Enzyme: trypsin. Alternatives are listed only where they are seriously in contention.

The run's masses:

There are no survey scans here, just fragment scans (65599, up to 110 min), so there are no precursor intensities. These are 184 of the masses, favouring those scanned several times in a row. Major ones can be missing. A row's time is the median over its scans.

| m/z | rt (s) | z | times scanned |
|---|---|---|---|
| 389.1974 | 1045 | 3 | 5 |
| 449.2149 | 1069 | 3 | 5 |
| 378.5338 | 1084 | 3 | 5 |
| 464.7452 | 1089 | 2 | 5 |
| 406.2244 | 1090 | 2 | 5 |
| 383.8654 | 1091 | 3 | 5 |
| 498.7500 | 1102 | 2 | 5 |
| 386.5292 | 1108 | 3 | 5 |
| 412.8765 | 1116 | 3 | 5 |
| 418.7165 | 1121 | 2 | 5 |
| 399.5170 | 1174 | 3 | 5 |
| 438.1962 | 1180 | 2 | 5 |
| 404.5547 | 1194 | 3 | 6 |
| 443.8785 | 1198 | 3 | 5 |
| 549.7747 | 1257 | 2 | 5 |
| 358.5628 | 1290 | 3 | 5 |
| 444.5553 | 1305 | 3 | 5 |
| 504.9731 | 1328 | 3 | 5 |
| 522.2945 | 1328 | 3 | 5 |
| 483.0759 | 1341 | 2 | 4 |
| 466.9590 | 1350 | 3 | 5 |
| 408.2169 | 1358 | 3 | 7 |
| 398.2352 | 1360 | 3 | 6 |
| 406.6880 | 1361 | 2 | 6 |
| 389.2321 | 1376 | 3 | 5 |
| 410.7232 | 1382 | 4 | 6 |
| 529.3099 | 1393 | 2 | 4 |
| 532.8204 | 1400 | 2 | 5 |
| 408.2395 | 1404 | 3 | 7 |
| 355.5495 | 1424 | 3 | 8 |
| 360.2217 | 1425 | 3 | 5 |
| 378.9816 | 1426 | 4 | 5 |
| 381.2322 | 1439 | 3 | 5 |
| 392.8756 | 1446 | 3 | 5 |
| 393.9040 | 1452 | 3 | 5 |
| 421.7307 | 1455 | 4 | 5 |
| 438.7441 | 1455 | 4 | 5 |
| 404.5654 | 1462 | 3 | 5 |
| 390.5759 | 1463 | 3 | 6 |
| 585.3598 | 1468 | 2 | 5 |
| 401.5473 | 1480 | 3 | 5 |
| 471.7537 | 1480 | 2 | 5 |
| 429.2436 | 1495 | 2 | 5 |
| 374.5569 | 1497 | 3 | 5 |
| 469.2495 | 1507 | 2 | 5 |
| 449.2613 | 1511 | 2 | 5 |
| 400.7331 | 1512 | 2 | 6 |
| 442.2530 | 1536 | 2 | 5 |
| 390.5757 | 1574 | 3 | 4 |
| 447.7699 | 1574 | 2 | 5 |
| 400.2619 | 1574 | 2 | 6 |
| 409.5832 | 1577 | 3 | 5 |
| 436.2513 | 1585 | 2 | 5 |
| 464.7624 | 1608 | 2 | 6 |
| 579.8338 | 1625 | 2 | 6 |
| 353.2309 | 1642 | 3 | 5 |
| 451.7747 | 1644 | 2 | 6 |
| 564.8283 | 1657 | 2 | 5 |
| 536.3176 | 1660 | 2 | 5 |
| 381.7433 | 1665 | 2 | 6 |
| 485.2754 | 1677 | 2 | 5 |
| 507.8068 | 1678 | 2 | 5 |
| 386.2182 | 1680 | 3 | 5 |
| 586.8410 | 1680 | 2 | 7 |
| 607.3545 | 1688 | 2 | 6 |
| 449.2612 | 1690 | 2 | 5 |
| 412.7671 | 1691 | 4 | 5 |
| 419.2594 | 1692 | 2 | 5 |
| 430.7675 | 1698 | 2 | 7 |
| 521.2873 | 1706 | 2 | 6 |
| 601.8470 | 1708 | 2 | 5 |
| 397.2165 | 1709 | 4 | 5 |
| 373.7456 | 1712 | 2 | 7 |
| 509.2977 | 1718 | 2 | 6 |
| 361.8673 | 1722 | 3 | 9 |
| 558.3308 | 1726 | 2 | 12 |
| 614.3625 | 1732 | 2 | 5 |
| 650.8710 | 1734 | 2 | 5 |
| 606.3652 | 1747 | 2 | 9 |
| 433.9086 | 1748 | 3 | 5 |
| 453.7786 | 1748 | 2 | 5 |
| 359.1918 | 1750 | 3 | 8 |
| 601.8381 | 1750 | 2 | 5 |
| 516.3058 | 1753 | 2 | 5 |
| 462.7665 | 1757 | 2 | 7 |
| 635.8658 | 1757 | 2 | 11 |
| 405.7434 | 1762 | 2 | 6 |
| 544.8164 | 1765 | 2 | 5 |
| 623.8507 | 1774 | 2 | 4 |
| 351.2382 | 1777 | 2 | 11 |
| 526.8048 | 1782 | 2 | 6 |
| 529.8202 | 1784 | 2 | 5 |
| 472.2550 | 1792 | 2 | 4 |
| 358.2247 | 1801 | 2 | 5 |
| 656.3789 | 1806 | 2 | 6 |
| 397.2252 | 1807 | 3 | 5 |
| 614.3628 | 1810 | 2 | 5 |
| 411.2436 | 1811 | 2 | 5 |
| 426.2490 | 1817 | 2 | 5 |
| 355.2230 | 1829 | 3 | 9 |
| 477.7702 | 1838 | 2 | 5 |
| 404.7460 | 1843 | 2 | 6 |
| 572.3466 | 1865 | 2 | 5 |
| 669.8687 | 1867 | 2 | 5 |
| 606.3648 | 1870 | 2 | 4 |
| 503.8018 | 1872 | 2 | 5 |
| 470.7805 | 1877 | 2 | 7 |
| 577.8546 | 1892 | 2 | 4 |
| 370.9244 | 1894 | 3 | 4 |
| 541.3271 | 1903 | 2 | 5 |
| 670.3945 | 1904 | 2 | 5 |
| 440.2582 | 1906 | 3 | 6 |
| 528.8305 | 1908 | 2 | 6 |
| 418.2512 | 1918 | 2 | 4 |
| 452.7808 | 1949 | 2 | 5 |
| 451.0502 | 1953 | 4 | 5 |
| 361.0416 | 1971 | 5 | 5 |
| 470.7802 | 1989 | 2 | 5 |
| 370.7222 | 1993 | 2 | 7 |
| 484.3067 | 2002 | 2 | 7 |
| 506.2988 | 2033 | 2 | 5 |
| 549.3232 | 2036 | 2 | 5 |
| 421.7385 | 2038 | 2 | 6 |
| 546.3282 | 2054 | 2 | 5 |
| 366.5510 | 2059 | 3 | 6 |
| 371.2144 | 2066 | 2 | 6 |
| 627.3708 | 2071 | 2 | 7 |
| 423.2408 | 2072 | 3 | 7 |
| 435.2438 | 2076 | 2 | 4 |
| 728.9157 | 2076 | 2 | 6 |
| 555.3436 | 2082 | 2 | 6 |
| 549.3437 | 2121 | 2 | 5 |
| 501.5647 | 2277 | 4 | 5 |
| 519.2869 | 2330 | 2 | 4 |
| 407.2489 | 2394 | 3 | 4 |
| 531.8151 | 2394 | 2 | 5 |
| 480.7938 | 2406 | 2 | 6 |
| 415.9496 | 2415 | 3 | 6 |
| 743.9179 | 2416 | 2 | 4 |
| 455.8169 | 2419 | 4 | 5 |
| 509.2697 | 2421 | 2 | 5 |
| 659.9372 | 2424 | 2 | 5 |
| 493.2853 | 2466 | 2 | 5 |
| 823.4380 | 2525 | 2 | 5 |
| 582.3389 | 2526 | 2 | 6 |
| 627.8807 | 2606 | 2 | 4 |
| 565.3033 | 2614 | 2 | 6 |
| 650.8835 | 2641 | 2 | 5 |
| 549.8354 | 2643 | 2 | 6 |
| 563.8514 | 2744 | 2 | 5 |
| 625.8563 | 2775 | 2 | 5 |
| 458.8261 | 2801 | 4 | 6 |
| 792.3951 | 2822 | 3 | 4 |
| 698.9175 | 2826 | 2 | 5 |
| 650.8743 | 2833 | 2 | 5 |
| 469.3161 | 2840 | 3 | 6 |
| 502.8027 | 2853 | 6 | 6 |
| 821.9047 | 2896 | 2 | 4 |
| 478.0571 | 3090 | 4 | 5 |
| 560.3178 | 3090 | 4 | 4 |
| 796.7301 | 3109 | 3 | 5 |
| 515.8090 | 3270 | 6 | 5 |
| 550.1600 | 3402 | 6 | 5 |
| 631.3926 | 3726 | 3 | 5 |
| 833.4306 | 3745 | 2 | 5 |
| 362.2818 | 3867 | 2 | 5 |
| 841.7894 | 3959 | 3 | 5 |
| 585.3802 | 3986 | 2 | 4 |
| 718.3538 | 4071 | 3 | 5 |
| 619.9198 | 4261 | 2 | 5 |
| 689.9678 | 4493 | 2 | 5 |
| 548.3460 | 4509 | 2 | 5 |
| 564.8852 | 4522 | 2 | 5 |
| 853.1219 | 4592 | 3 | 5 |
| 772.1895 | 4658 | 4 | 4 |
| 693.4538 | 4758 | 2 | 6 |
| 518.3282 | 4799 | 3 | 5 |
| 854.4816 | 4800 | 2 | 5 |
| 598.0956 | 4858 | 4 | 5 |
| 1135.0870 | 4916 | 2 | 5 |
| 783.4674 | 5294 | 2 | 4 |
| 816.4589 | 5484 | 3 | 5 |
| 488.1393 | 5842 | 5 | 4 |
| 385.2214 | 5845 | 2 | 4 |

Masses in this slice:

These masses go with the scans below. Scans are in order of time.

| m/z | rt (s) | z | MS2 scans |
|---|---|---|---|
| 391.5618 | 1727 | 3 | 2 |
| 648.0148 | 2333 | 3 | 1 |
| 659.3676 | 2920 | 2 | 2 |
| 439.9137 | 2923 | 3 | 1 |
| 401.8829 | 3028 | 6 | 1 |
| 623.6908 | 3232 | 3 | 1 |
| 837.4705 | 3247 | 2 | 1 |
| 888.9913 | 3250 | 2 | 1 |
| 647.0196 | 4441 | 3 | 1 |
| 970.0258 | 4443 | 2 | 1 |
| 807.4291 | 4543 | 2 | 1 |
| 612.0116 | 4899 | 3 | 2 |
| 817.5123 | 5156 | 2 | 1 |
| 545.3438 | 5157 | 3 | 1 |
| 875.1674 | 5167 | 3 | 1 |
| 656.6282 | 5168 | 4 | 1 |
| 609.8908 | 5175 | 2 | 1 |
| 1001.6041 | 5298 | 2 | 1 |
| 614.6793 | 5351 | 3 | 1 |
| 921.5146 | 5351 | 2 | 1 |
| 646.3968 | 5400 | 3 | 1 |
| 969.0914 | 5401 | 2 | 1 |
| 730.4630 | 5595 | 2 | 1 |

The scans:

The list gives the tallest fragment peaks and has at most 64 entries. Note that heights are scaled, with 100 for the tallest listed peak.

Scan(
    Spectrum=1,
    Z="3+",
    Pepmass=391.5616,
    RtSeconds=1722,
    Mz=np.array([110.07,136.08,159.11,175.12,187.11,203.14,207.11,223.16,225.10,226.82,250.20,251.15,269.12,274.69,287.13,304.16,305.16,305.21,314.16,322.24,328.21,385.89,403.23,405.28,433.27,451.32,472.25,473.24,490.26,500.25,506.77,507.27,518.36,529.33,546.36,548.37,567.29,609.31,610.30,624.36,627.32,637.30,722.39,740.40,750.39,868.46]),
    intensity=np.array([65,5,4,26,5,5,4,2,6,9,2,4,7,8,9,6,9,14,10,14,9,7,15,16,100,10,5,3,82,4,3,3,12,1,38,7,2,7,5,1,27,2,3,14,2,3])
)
Explained peaks: y1 (175.12), y2 (304.16), y3 (403.23), y4 (490.26), y5 (627.32), y5²⁺ (314.16), y6 (740.40), b1 (433.27), b2 (546.36), y2-NH3 (287.13), y4-H2O (472.25), y4-NH3 (473.24), y5-H2O (609.31), y5-H2O²⁺ (305.16), y6-H2O (722.39), b2-NH3 (529.33), a1 (405.28), a2 (518.36), internal SV-CO (159.11), internal SV (187.11), internal LH-CO (223.16), internal HS (225.10), internal LH (251.15), H immonium (110.07), whole tag (305.21)
Best match: [TMTpro]-QLHSVER
How sure: confident

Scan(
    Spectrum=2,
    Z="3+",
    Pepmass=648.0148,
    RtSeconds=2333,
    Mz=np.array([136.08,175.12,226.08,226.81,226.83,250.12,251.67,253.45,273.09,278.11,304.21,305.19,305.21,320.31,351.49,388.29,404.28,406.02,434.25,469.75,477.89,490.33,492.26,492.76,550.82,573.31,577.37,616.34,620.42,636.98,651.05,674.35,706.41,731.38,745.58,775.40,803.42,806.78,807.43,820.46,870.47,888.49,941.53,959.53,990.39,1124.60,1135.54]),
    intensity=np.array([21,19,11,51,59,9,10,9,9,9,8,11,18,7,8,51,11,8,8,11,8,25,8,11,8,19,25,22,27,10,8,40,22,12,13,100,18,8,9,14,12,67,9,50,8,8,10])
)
Explained peaks: y1 (175.12), y5 (573.31), y6 (674.35), y7 (775.40), y8 (888.49), y9 (959.53), b2 (490.33), b3 (577.37), b4 (706.41), b5 (820.46), b6²⁺ (492.26), y8-H2O (870.47), y9-H2O (941.53), b5-NH3 (803.42), internal NY-CO (250.12), internal NY (278.11), Y immonium (136.08), whole tag (305.21)
Best match: K[TMTpro]GSENYALTTNQGVR
How sure: fairly confident

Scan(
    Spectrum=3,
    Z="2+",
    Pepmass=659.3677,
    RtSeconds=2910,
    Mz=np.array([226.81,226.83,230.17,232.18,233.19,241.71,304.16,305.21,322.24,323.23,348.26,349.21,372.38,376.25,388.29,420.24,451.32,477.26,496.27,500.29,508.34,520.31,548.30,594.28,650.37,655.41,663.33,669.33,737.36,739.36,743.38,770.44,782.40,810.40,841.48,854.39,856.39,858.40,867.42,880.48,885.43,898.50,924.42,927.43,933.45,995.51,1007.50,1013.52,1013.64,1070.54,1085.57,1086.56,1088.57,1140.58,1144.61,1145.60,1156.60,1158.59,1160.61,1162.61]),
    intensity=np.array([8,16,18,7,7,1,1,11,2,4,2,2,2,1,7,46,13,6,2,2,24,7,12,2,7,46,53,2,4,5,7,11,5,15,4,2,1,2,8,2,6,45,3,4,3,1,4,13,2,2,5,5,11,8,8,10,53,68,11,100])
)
Explained peaks: y1 (451.32), y2 (508.34), y3 (655.41), y4 (770.44), y5 (841.48), y6 (898.50), b1 (420.24), b2 (477.26), b3 (548.30), b4 (663.33), b5 (810.40), b6 (867.42), y6-H2O (880.48), a3 (520.31), a5 (782.40), prec-H2O²⁺ (650.37), whole tag (305.21)
Best match: [TMTpro]-N[Deamidated]GADFGK[TMTpro]
How sure: confident

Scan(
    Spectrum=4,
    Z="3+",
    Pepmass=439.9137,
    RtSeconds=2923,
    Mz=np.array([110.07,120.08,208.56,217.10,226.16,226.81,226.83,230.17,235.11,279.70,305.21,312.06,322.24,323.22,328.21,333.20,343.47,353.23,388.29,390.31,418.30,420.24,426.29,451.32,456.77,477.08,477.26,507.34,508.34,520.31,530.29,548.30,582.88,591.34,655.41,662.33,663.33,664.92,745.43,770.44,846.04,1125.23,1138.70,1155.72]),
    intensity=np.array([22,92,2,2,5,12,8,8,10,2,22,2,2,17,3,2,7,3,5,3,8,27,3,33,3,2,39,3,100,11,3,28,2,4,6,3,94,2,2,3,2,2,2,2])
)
Same neutral mass as scan 3, in a different charge state and at about the same time. The peaks in common include scan 3's b1, b2, b3, b4, y1, y2, y3 and y4.
Explained peaks: y1 (451.32), y1²⁺ (226.16), y2 (508.34), y3 (655.41), y3²⁺ (328.21), y4 (770.44), b1 (420.24), b2 (477.26), b3 (548.30), b4 (663.33), b3-H2O (530.29), a3 (520.31), F immonium (120.08), whole tag (305.21)
Best match: [TMTpro]-N[Deamidated]GADFGK[TMTpro]
How sure: confident

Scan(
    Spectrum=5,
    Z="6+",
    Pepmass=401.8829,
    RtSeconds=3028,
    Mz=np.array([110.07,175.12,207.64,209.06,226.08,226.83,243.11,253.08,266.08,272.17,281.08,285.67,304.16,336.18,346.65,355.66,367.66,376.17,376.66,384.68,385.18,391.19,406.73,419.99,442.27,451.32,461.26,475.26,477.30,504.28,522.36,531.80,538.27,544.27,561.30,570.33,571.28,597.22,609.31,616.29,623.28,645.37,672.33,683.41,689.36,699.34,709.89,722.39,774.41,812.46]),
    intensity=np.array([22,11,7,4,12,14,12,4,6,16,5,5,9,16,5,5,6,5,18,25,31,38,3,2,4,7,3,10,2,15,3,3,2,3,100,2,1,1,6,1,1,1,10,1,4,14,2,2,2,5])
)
Explained peaks: y1 (175.12), y2 (272.17), y4 (538.27), y5 (609.31), y6 (722.39), y10²⁺ (616.29), b1 (442.27), b2 (570.33), b2²⁺ (285.67), b3 (683.41), b4 (812.46), b4²⁺ (406.73), b5²⁺ (475.26), b6²⁺ (531.80), b8²⁺ (645.37), b9²⁺ (709.89), b10²⁺ (774.41), H immonium (110.07)
Best match: [TMTpro]-HQLEHILNEEHIAHEPR
How sure: confident

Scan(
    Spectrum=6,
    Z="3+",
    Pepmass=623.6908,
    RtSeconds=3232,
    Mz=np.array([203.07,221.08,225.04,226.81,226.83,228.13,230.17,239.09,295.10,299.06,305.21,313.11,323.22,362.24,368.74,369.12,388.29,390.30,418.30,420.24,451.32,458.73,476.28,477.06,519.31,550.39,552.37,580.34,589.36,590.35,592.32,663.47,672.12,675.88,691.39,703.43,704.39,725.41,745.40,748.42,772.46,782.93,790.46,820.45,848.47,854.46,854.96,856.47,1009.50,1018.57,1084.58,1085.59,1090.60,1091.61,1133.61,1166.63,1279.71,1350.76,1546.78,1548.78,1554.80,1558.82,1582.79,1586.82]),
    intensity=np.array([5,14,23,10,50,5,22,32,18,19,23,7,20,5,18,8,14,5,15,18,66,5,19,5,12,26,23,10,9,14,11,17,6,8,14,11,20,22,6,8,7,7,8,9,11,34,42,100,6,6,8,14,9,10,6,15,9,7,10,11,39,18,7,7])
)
Explained peaks: y3²⁺ (368.74), y7 (1166.63), y8 (1279.71), y9 (1350.76), y9²⁺ (675.88), y10²⁺ (725.41), b1 (420.24), b2 (519.31), b3 (590.35), b4 (703.43), b5 (790.46), b7 (1018.57), b8 (1133.61), b5-H2O (772.46), whole tag (305.21)
Best match: [TMTpro]-DVALSVEDK[TMTpro]ER
How sure: confident

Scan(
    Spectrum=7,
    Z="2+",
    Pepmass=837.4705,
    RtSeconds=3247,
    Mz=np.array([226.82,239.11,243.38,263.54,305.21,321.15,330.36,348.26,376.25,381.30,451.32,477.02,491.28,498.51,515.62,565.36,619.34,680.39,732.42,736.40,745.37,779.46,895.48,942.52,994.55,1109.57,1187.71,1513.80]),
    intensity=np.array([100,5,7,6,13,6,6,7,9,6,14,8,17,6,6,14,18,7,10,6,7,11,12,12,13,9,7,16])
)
Explained peaks: y1 (451.32), y2 (565.36), y3 (680.39), y4 (779.46), y5 (942.52), b1 (376.25), b2 (491.28), b3 (619.34), b4 (732.42), b5 (895.48), b6 (994.55), b7 (1109.57), a1 (348.26), whole tag (305.21)
Best match: [TMTpro]-ADQIYVDNK[TMTpro]
How sure: confident

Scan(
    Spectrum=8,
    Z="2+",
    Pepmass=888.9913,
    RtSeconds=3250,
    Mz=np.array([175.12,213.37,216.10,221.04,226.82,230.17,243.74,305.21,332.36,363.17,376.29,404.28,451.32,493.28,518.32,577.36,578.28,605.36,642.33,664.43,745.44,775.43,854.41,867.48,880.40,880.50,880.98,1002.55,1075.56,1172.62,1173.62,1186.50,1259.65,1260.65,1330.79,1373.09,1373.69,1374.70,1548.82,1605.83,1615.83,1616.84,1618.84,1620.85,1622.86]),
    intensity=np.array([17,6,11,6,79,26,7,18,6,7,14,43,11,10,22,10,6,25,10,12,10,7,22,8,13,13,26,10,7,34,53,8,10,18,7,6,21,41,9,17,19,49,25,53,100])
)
Explained peaks: y1 (175.12), y7 (775.43), y11 (1075.56), y12 (1172.62), y13 (1259.65), y14 (1373.69), b1 (404.28), b2 (518.32), b3 (605.36), b8 (1002.55), a1 (376.29), a3 (577.36), whole tag (305.21)
Best match: [TMTpro]-VNSPGGSVTASEVIR
How sure: fairly confident

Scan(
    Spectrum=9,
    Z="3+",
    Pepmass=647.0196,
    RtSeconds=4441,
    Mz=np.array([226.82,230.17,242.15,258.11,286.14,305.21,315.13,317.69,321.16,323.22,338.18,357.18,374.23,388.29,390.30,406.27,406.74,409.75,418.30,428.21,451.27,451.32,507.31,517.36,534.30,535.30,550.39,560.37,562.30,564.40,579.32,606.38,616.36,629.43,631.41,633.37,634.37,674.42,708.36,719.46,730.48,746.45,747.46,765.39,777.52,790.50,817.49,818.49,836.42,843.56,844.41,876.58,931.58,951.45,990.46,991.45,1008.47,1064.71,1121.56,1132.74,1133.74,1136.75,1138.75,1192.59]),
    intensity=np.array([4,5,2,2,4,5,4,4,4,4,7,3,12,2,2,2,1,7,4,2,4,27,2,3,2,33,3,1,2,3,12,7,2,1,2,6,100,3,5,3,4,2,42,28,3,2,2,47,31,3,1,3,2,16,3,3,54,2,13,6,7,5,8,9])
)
Explained peaks: y2 (338.18), y3 (451.27), y4 (579.32), y5 (708.36), y6 (765.39), y7 (836.42), y8 (951.45), y9 (1008.47), y10 (1121.56), y11 (1192.59), b2 (535.30), b3 (634.37), b4 (747.46), b5 (818.49), b6 (931.58), y2-NH3 (321.16), y4-NH3 (562.30), y9-H2O (990.46), y9-NH3 (991.45), b3-H2O (616.36), a2 (507.31), a3 (606.38), a4 (719.46), a5 (790.50), internal QL (242.15), internal EQ (258.11), internal LGD (286.14), internal GEQ (315.13), internal ALGD (357.18), internal GEQL (428.21), whole tag (305.21)
Best match: [TMTpro]-TEVIALGDAGEQLYR
How sure: confident

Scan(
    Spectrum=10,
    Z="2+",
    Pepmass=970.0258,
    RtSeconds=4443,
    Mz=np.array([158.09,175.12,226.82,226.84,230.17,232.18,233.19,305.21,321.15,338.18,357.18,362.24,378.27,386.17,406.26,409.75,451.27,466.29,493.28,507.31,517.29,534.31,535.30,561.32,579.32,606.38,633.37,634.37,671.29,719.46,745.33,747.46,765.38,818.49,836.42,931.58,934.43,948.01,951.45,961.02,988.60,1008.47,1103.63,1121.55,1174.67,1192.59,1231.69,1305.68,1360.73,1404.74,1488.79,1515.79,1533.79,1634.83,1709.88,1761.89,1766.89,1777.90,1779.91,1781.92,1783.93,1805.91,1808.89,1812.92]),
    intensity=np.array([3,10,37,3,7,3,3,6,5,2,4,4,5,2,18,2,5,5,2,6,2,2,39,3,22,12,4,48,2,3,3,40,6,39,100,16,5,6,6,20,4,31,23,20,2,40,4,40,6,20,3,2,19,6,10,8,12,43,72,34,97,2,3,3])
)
The same neutral mass as scan 9, at another charge and at about the same time. Recurring here: scan 9's y3, y4, y6, y7, y8, y9, y10 and y11.
Explained peaks: y1 (175.12), y2 (338.18), y3 (451.27), y4 (579.32), y6 (765.38), y7 (836.42), y8 (951.45), y9 (1008.47), y10 (1121.55), y11 (1192.59), y12 (1305.68), y13 (1404.74), y14 (1533.79), b1 (406.26), b2 (535.30), b3 (634.37), b4 (747.46), b5 (818.49), b6 (931.58), b7 (988.60), b8 (1103.63), b9 (1174.67), b10 (1231.69), b11 (1360.73), b12 (1488.79), y1-NH3 (158.09), y2-NH3 (321.15), y4-H2O (561.32), y8-NH3 (934.43), y14-H2O (1515.79), b2-H2O (517.29), a1 (378.27), a2 (507.31), a3 (606.38), a4 (719.46), prec-H2O²⁺ (961.02), internal ALGD (357.18), internal AGEQ (386.17), whole tag (305.21)
Best match: [TMTpro]-TEVIALGDAGEQLYR
How sure: confident

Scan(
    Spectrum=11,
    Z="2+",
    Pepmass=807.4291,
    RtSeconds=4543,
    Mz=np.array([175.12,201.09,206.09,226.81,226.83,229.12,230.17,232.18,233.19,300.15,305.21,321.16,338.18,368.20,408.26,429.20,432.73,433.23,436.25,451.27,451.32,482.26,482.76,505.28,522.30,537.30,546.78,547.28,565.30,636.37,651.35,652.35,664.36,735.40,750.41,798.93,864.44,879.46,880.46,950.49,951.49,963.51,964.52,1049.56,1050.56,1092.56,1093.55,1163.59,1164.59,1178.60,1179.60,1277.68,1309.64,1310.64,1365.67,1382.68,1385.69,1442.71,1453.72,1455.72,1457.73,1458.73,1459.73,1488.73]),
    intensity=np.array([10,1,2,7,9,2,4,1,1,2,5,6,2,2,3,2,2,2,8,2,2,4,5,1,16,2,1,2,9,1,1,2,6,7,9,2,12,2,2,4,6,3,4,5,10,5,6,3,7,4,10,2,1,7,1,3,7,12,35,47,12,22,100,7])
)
Explained peaks: y1 (175.12), y2 (338.18), y3 (451.27), y4 (522.30), y5 (651.35), y6 (750.41), y7 (879.46), y8 (950.49), y9 (1049.56), y10 (1178.60), b1 (436.25), b2 (565.30), b3 (664.36), b4 (735.40), b5 (864.44), b6 (963.51), b7 (1092.56), b8 (1163.59), y2-NH3 (321.16), y4-NH3 (505.28), b2-H2O (547.28), a1 (408.26), a2 (537.30), a3 (636.37), internal EVA (300.15), internal EVAE (429.20), whole tag (305.21), y7 iso1 (880.46), b6 iso1 (964.52), b7 iso1 (1093.55)
Best match: [TMTpro]-MEVAEVEALYR
How sure: confident

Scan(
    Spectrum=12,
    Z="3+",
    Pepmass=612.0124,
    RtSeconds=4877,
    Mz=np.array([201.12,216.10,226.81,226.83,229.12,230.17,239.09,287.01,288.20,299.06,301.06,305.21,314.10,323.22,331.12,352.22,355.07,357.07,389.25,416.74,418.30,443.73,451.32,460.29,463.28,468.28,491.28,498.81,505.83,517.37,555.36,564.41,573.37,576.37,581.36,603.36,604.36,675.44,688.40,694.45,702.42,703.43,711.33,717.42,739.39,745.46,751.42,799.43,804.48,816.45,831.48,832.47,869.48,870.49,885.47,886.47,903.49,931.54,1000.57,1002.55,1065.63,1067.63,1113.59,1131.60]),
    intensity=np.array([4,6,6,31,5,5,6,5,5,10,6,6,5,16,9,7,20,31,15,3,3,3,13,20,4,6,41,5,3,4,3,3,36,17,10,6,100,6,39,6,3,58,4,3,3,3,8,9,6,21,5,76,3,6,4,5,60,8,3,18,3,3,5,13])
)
Explained peaks: y2 (288.20), y3 (389.25), y4 (460.29), y5 (573.37), y6 (688.40), y7 (816.45), y8 (903.49), y9 (1002.55), y10 (1131.60), b2 (491.28), b3 (604.36), b4 (703.43), b5 (832.47), b6 (931.54), y5-H2O (555.36), y7-NH3 (799.43), y8-H2O (885.47), y8-NH3 (886.47), y8-NH3²⁺ (443.73), y10-H2O (1113.59), b7-H2O (1000.57), a2 (463.28), a3 (576.37), a4 (675.44), a5 (804.48), internal VE-CO (201.12), internal SQ (216.10), internal VE (229.12), internal SQD (331.12), whole tag (305.21)
Best match: [TMTpro]-GELVEVSQDLATIR
How sure: confident

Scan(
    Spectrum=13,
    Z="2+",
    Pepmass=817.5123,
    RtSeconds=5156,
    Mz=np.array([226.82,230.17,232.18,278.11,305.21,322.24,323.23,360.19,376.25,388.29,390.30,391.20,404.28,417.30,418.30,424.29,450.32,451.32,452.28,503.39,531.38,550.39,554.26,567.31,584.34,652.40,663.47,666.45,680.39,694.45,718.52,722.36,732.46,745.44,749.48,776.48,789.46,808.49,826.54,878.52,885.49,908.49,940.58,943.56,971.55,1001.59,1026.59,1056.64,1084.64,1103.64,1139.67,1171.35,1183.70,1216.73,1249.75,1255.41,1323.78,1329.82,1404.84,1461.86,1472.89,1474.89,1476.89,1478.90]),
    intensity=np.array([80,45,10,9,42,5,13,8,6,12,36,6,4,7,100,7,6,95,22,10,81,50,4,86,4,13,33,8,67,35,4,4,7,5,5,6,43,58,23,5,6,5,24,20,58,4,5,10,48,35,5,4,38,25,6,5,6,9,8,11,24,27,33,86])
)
Explained peaks: y1 (451.32), y2 (550.39), y3 (663.47), y4 (826.54), y5 (940.58), y6 (1103.64), y7 (1216.73), b1 (418.30), b2 (531.38), b3 (694.45), b4 (808.49), b5 (971.55), b6 (1084.64), b7 (1183.70), a1 (390.30), a2 (503.39), a3 (666.45), a5 (943.56), a6 (1056.64), internal YN (278.11), internal LYN (391.20), internal LYNY (554.26), whole tag (305.21)
Best match: [TMTpro]-LLYNYLVK[TMTpro]
How sure: confident

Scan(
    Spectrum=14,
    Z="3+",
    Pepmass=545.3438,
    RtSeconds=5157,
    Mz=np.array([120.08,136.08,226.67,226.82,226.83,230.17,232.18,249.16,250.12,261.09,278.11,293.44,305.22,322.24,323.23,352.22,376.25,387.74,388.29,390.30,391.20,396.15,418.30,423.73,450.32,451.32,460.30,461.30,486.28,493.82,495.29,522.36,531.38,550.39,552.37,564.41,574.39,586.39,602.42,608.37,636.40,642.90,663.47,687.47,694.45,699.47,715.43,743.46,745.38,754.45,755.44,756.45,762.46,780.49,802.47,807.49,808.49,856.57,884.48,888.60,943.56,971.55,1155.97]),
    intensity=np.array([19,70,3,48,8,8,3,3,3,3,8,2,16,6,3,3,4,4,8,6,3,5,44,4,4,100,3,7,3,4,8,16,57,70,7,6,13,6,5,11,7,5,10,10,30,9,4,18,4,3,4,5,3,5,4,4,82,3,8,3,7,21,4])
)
The same neutral mass as scan 13, at another charge and at about the same time. Shared peaks include that scan's b1, b2, b3, b4, b5, y1, y2 and y3.
Explained peaks: y1 (451.32), y2 (550.39), y3 (663.47), b1 (418.30), b2 (531.38), b3 (694.45), b4 (808.49), b5 (971.55), a1 (390.30), a4 (780.49), a5 (943.56), internal YN-CO (250.12), internal YN (278.11), internal LYN (391.20), Y immonium (136.08), whole tag (305.22)
Best match: [TMTpro]-LLYNYLVK[TMTpro]
How sure: confident
Probably mixed in: [TMTpro]-VGLLFSYTK[TMTpro] (3+), giving b2 (461.30), y2 (552.37), b3 (574.39), b4 (687.47), y3 (715.43), y4 (802.47)

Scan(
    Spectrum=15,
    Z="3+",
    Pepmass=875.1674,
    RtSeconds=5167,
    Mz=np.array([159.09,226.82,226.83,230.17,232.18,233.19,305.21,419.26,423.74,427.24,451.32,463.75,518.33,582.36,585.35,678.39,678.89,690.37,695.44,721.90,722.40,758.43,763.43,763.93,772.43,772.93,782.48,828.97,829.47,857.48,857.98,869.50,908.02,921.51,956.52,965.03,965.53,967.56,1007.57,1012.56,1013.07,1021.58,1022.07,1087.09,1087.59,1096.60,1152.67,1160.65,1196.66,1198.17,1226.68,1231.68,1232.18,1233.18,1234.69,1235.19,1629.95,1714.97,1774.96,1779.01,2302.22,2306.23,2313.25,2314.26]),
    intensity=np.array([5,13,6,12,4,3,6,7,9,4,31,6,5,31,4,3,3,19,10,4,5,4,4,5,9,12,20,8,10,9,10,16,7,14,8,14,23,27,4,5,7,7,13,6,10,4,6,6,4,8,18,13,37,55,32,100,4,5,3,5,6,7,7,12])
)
Explained peaks: y1 (451.32), y2 (582.36), y3 (695.44), y4 (782.48), y6 (967.56), b1 (419.26), b2 (518.33), b4 (690.37), b5²⁺ (423.74), b8²⁺ (585.35), b9²⁺ (678.39), b10²⁺ (721.90), b11²⁺ (772.43), b12²⁺ (828.97), b13²⁺ (857.48), b14²⁺ (921.51), b15²⁺ (965.03), b16²⁺ (1021.58), b17²⁺ (1087.09), b6-NH3²⁺ (463.75), b8-NH3 (1152.67), b11-H2O²⁺ (763.43), b15-NH3²⁺ (956.52), b16-H2O²⁺ (1012.56), prec-NH3³⁺ (869.50), W immonium (159.09), whole tag (305.21), b9²⁺ iso1 (678.89), b10²⁺ iso1 (722.40), b11-H2O²⁺ iso1 (763.93), b11²⁺ iso1 (772.93), b12²⁺ iso1 (829.47), b13²⁺ iso1 (857.98), b15²⁺ iso1 (965.53), b16-H2O²⁺ iso1 (1013.07), b16²⁺ iso1 (1022.07), b17²⁺ iso1 (1087.59)
Best match: [TMTpro]-NVGDRPLLWSTLGQSLMK[TMTpro]
How sure: confident

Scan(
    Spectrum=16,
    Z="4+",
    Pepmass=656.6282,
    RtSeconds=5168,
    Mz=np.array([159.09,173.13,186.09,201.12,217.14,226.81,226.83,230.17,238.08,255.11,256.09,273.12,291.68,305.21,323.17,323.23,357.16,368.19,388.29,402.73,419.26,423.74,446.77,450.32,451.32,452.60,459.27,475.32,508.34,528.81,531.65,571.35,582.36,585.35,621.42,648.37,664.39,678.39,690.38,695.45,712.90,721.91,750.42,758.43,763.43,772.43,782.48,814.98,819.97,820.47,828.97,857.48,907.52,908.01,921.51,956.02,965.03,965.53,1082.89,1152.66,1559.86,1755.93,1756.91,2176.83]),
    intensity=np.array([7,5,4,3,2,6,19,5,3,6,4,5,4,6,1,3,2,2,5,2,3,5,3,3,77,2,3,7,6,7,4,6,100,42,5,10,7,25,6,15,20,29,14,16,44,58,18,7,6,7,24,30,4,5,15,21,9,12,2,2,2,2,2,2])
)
Same neutral mass as scan 15, at another charge and at about the same time. Recurring here: scan 15's b12²⁺, b13²⁺, b14²⁺, b15²⁺, y1, y2, y3 and y4.
Explained peaks: y1 (451.32), y2 (582.36), y2²⁺ (291.68), y3 (695.45), y4 (782.48), b1 (419.26), b4 (690.38), b5²⁺ (423.74), b7²⁺ (528.81), b8²⁺ (585.35), b9²⁺ (678.39), b10²⁺ (721.91), b11²⁺ (772.43), b12²⁺ (828.97), b13²⁺ (857.48), b14²⁺ (921.51), b15²⁺ (965.03), y5-H2O²⁺ (446.77), b10-H2O²⁺ (712.90), b11-H2O²⁺ (763.43), b12-H2O²⁺ (819.97), b15-H2O²⁺ (956.02), internal SL-CO (173.13), internal GQ (186.09), internal SL (201.12), internal GQS-H2O (255.11), internal GQS (273.12), W immonium (159.09), whole tag (305.21), b12-H2O²⁺ iso1 (820.47), b15²⁺ iso1 (965.53)
Best match: [TMTpro]-NVGDRPLLWSTLGQSLMK[TMTpro]
How sure: confident

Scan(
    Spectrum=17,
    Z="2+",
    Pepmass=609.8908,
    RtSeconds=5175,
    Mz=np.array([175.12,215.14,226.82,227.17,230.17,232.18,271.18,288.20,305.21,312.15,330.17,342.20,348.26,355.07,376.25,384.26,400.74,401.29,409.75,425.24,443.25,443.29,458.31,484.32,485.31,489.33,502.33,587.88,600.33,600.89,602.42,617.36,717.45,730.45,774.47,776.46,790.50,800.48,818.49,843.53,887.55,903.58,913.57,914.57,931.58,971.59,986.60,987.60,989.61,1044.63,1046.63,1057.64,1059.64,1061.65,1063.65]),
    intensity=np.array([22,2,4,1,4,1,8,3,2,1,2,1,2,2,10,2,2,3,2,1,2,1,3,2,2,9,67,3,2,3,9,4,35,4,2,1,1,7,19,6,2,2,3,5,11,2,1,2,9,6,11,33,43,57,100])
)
Explained peaks: y1 (175.12), y2 (288.20), y3 (401.29), y4 (502.33), y5 (617.36), y6 (730.45), y7 (843.53), b1 (376.25), b2 (489.33), b3 (602.42), b4 (717.45), b5 (818.49), b6 (931.58), y2-NH3 (271.18), y3-NH3 (384.26), y4-H2O (484.32), y4-NH3 (485.31), y5-NH3 (600.33), b5-H2O (800.48), b6-H2O (913.57), a1 (348.26), a5 (790.50), a6 (903.58), prec-H2O²⁺ (600.89), internal TL (215.14), internal LL (227.17), internal LDT-H2O (312.15), internal LDT (330.17), internal LLD (342.20), internal LLDT (443.25), whole tag (305.21)
Best match: [TMTpro]-ALLDTLLR
How sure: confident

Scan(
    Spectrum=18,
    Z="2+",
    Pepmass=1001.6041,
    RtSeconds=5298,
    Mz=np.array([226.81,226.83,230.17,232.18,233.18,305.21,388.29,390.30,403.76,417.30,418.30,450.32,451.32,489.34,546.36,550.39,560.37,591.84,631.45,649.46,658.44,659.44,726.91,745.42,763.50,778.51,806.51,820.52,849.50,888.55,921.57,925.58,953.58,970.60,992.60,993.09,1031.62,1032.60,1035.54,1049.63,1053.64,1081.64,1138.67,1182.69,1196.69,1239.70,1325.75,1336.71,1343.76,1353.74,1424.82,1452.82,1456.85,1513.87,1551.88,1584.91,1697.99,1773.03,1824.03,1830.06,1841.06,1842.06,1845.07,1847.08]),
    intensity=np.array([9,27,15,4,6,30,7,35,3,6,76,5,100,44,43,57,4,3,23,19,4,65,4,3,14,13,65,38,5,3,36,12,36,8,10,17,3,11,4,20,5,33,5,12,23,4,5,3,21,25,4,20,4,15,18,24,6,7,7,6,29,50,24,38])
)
Explained peaks: y1 (451.32), y2 (550.39), y3 (649.46), y4 (763.50), y5 (820.52), y6 (921.57), y7 (1049.63), y8 (1196.69), y9 (1343.76), y10 (1456.85), y11 (1513.87), y12 (1584.91), b1 (418.30), b2 (489.34), b3 (546.36), b4 (659.44), b5 (806.51), b6 (953.58), b7 (1081.64), b8 (1182.69), b9 (1239.70), b10 (1353.74), b11 (1452.82), b12 (1551.88), y3-H2O (631.45), y7-H2O (1031.62), y7-NH3 (1032.60), y9-H2O (1325.75), b10-NH3 (1336.71), a1 (390.30), a5 (778.51), a6 (925.58), a7 (1053.64), a11 (1424.82), prec-H2O²⁺ (992.60), prec-NH3²⁺ (993.09), whole tag (305.21)
Best match: [TMTpro]-IAGLFFQTGNVVK[TMTpro]
How sure: confident

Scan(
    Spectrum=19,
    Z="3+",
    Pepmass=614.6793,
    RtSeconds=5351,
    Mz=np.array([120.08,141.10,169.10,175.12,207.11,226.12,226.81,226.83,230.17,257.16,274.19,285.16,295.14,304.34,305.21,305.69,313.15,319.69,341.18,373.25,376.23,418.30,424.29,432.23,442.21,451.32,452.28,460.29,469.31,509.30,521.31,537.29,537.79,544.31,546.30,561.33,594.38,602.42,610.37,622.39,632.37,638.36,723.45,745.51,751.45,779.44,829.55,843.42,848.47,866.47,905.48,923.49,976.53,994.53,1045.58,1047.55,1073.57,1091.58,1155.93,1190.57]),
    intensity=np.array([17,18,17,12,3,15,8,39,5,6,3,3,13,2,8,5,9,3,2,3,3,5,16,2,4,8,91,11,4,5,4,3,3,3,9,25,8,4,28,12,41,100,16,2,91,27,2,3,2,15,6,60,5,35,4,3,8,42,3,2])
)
Explained peaks: y1 (175.12), y2 (274.19), y3 (373.25), y4 (460.29), y5 (561.33), y6 (632.37), y7 (779.44), y8 (866.47), y9 (923.49), y10 (994.53), y11 (1091.58), y11²⁺ (546.30), b1 (452.28), b2 (638.36), b3 (751.45), y2-NH3 (257.16), y5-NH3 (544.31), y9-H2O (905.48), y10-H2O (976.53), y11-H2O (1073.57), y11-H2O²⁺ (537.29), b7-H2O (1045.58), a1 (424.29), a2 (610.37), a3 (723.45), internal PA-CO (141.10), internal PA (169.10), internal PAG (226.12), internal PAGS (313.15), F immonium (120.08), whole tag (305.21), y11-H2O²⁺ iso1 (537.79)
Best match: [TMTpro]-FWLPAGSFATSVVR
How sure: confident

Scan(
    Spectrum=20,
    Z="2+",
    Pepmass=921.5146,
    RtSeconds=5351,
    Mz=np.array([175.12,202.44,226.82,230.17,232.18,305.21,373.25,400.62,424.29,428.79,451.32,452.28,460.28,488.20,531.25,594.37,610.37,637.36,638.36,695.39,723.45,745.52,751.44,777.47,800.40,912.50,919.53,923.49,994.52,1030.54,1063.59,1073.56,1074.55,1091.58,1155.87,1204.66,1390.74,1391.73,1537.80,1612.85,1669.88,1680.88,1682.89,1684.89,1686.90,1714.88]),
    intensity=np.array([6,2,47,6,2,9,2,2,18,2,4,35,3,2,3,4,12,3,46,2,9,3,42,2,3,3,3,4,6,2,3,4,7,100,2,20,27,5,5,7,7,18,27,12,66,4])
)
The same neutral mass as scan 19, at another charge and at about the same time. The peaks in common include scan 19's b2, b3, y1, y3, y4, y9, y10 and y11.
Explained peaks: y1 (175.12), y3 (373.25), y4 (460.28), y9 (923.49), y10 (994.52), y11 (1091.58), y12 (1204.66), y13 (1390.74), b1 (452.28), b2 (638.36), b3 (751.44), b5 (919.53), b7 (1063.59), y11-H2O (1073.56), y11-NH3 (1074.55), a1 (424.29), a2 (610.37), a3 (723.45), prec-H2O²⁺ (912.50), internal PAGSFA (531.25), whole tag (305.21)
Best match: [TMTpro]-FWLPAGSFATSVVR
How sure: confident

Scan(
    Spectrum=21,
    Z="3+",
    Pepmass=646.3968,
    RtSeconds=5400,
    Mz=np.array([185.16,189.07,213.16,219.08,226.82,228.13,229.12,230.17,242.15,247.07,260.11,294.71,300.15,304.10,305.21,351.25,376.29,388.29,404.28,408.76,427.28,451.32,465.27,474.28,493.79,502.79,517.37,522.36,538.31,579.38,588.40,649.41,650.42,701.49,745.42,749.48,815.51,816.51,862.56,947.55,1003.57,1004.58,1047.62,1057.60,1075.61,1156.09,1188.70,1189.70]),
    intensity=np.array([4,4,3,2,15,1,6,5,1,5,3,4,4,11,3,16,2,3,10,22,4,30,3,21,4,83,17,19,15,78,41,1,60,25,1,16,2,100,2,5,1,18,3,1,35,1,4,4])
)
Explained peaks: y1 (451.32), y2 (522.36), y3 (579.38), y4 (650.42), y5 (749.48), y6 (862.56), b1 (404.28), b2 (517.37), b3 (588.40), b4 (701.49), b5 (816.51), b6 (947.55), b7 (1004.58), b8 (1075.61), b9 (1188.70), b8-H2O (1057.60), a1 (376.29), a8 (1047.62), internal LV-CO (185.16), internal MG (189.07), internal LV (213.16), internal DM-CO (219.08), internal VAG (228.13), internal LD (229.12), internal GAL (242.15), internal DM (247.07), internal MGA (260.11), internal ALD (300.15), internal DMG (304.10), whole tag (305.21), b9 iso1 (1189.70)
Best match: [TMTpro]-VLALDMGALVAGAK[TMTpro]
How sure: confident

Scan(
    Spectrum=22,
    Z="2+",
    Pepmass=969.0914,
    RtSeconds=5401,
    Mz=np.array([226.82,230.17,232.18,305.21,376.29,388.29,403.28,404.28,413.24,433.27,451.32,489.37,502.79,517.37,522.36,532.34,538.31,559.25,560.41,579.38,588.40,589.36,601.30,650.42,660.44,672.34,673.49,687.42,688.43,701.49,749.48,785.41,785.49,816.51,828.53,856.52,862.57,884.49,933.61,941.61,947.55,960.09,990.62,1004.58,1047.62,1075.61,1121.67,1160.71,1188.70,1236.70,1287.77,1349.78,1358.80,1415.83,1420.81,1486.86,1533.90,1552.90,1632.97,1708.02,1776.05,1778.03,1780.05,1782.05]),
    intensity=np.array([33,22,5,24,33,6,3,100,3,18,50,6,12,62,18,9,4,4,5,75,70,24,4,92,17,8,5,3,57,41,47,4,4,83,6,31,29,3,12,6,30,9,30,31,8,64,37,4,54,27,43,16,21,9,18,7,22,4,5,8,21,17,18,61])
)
The same neutral mass as scan 21, in a different charge state and at about the same time. Shared peaks include scan 21's b8, b9, y1, y2, y3, y4, y5 and y6.
Explained peaks: y1 (451.32), y2 (522.36), y3 (579.38), y4 (650.42), y5 (749.48), y6 (862.57), y7 (933.61), y8 (990.62), y9 (1121.67), y10 (1236.70), y11 (1349.78), y12 (1420.81), y13 (1533.90), b1 (404.28), b2 (517.37), b3 (588.40), b4 (701.49), b5 (816.51), b6 (947.55), b7 (1004.58), b8 (1075.61), b9 (1188.70), b10 (1287.77), b11 (1358.80), b12 (1415.83), b13 (1486.86), a1 (376.29), a2 (489.37), a3 (560.41), a4 (673.49), a8 (1047.62), a9 (1160.71), prec-H2O²⁺ (960.09), internal LALD (413.24), whole tag (305.21)
Best match: [TMTpro]-VLALDMGALVAGAK[TMTpro]
How sure: confident

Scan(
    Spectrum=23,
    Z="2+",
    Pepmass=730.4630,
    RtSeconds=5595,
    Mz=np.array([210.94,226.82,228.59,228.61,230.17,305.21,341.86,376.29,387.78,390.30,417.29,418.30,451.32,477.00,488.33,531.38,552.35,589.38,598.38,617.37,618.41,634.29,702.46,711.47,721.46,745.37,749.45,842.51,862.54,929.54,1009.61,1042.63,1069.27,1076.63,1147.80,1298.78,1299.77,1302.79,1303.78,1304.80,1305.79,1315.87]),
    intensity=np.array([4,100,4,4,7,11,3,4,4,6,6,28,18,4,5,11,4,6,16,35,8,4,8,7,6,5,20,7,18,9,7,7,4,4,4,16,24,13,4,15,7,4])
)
Explained peaks: y1 (451.32), y2 (598.38), y3 (711.47), y4 (842.51), y5 (929.54), y6 (1042.63), b1 (418.30), b2 (531.38), b3 (618.41), b4 (749.45), b5 (862.54), b6 (1009.61), a1 (390.30), prec-H2O²⁺ (721.46), whole tag (305.21)
Best match: [TMTpro]-LLSMIFK[TMTpro]
How sure: confident

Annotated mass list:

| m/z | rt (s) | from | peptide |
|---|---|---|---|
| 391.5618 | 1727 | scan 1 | [TMTpro]-QLHSVER |
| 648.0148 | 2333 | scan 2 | K[TMTpro]GSENYALTTNQGVR |
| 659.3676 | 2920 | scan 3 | [TMTpro]-N[Deamidated]GADFGK[TMTpro] |
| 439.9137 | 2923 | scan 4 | [TMTpro]-N[Deamidated]GADFGK[TMTpro] |
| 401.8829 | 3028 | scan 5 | [TMTpro]-HQLEHILNEEHIAHEPR |
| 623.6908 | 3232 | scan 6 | [TMTpro]-DVALSVEDK[TMTpro]ER |
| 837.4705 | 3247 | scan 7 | [TMTpro]-ADQIYVDNK[TMTpro] |
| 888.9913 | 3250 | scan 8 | [TMTpro]-VNSPGGSVTASEVIR |
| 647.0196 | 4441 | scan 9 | [TMTpro]-TEVIALGDAGEQLYR |
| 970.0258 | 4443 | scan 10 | [TMTpro]-TEVIALGDAGEQLYR |
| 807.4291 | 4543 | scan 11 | [TMTpro]-MEVAEVEALYR |
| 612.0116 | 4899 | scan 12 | [TMTpro]-GELVEVSQDLATIR |
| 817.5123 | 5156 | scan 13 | [TMTpro]-LLYNYLVK[TMTpro] |
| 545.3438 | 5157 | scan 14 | [TMTpro]-LLYNYLVK[TMTpro] |
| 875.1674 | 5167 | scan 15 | [TMTpro]-NVGDRPLLWSTLGQSLMK[TMTpro] |
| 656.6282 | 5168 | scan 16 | [TMTpro]-NVGDRPLLWSTLGQSLMK[TMTpro] |
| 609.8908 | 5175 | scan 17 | [TMTpro]-ALLDTLLR |
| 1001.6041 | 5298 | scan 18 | [TMTpro]-IAGLFFQTGNVVK[TMTpro] |
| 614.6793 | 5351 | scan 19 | [TMTpro]-FWLPAGSFATSVVR |
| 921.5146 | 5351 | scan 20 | [TMTpro]-FWLPAGSFATSVVR |
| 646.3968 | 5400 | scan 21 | [TMTpro]-VLALDMGALVAGAK[TMTpro] |
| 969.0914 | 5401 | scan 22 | [TMTpro]-VLALDMGALVAGAK[TMTpro] |
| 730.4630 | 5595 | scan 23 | [TMTpro]-LLSMIFK[TMTpro] |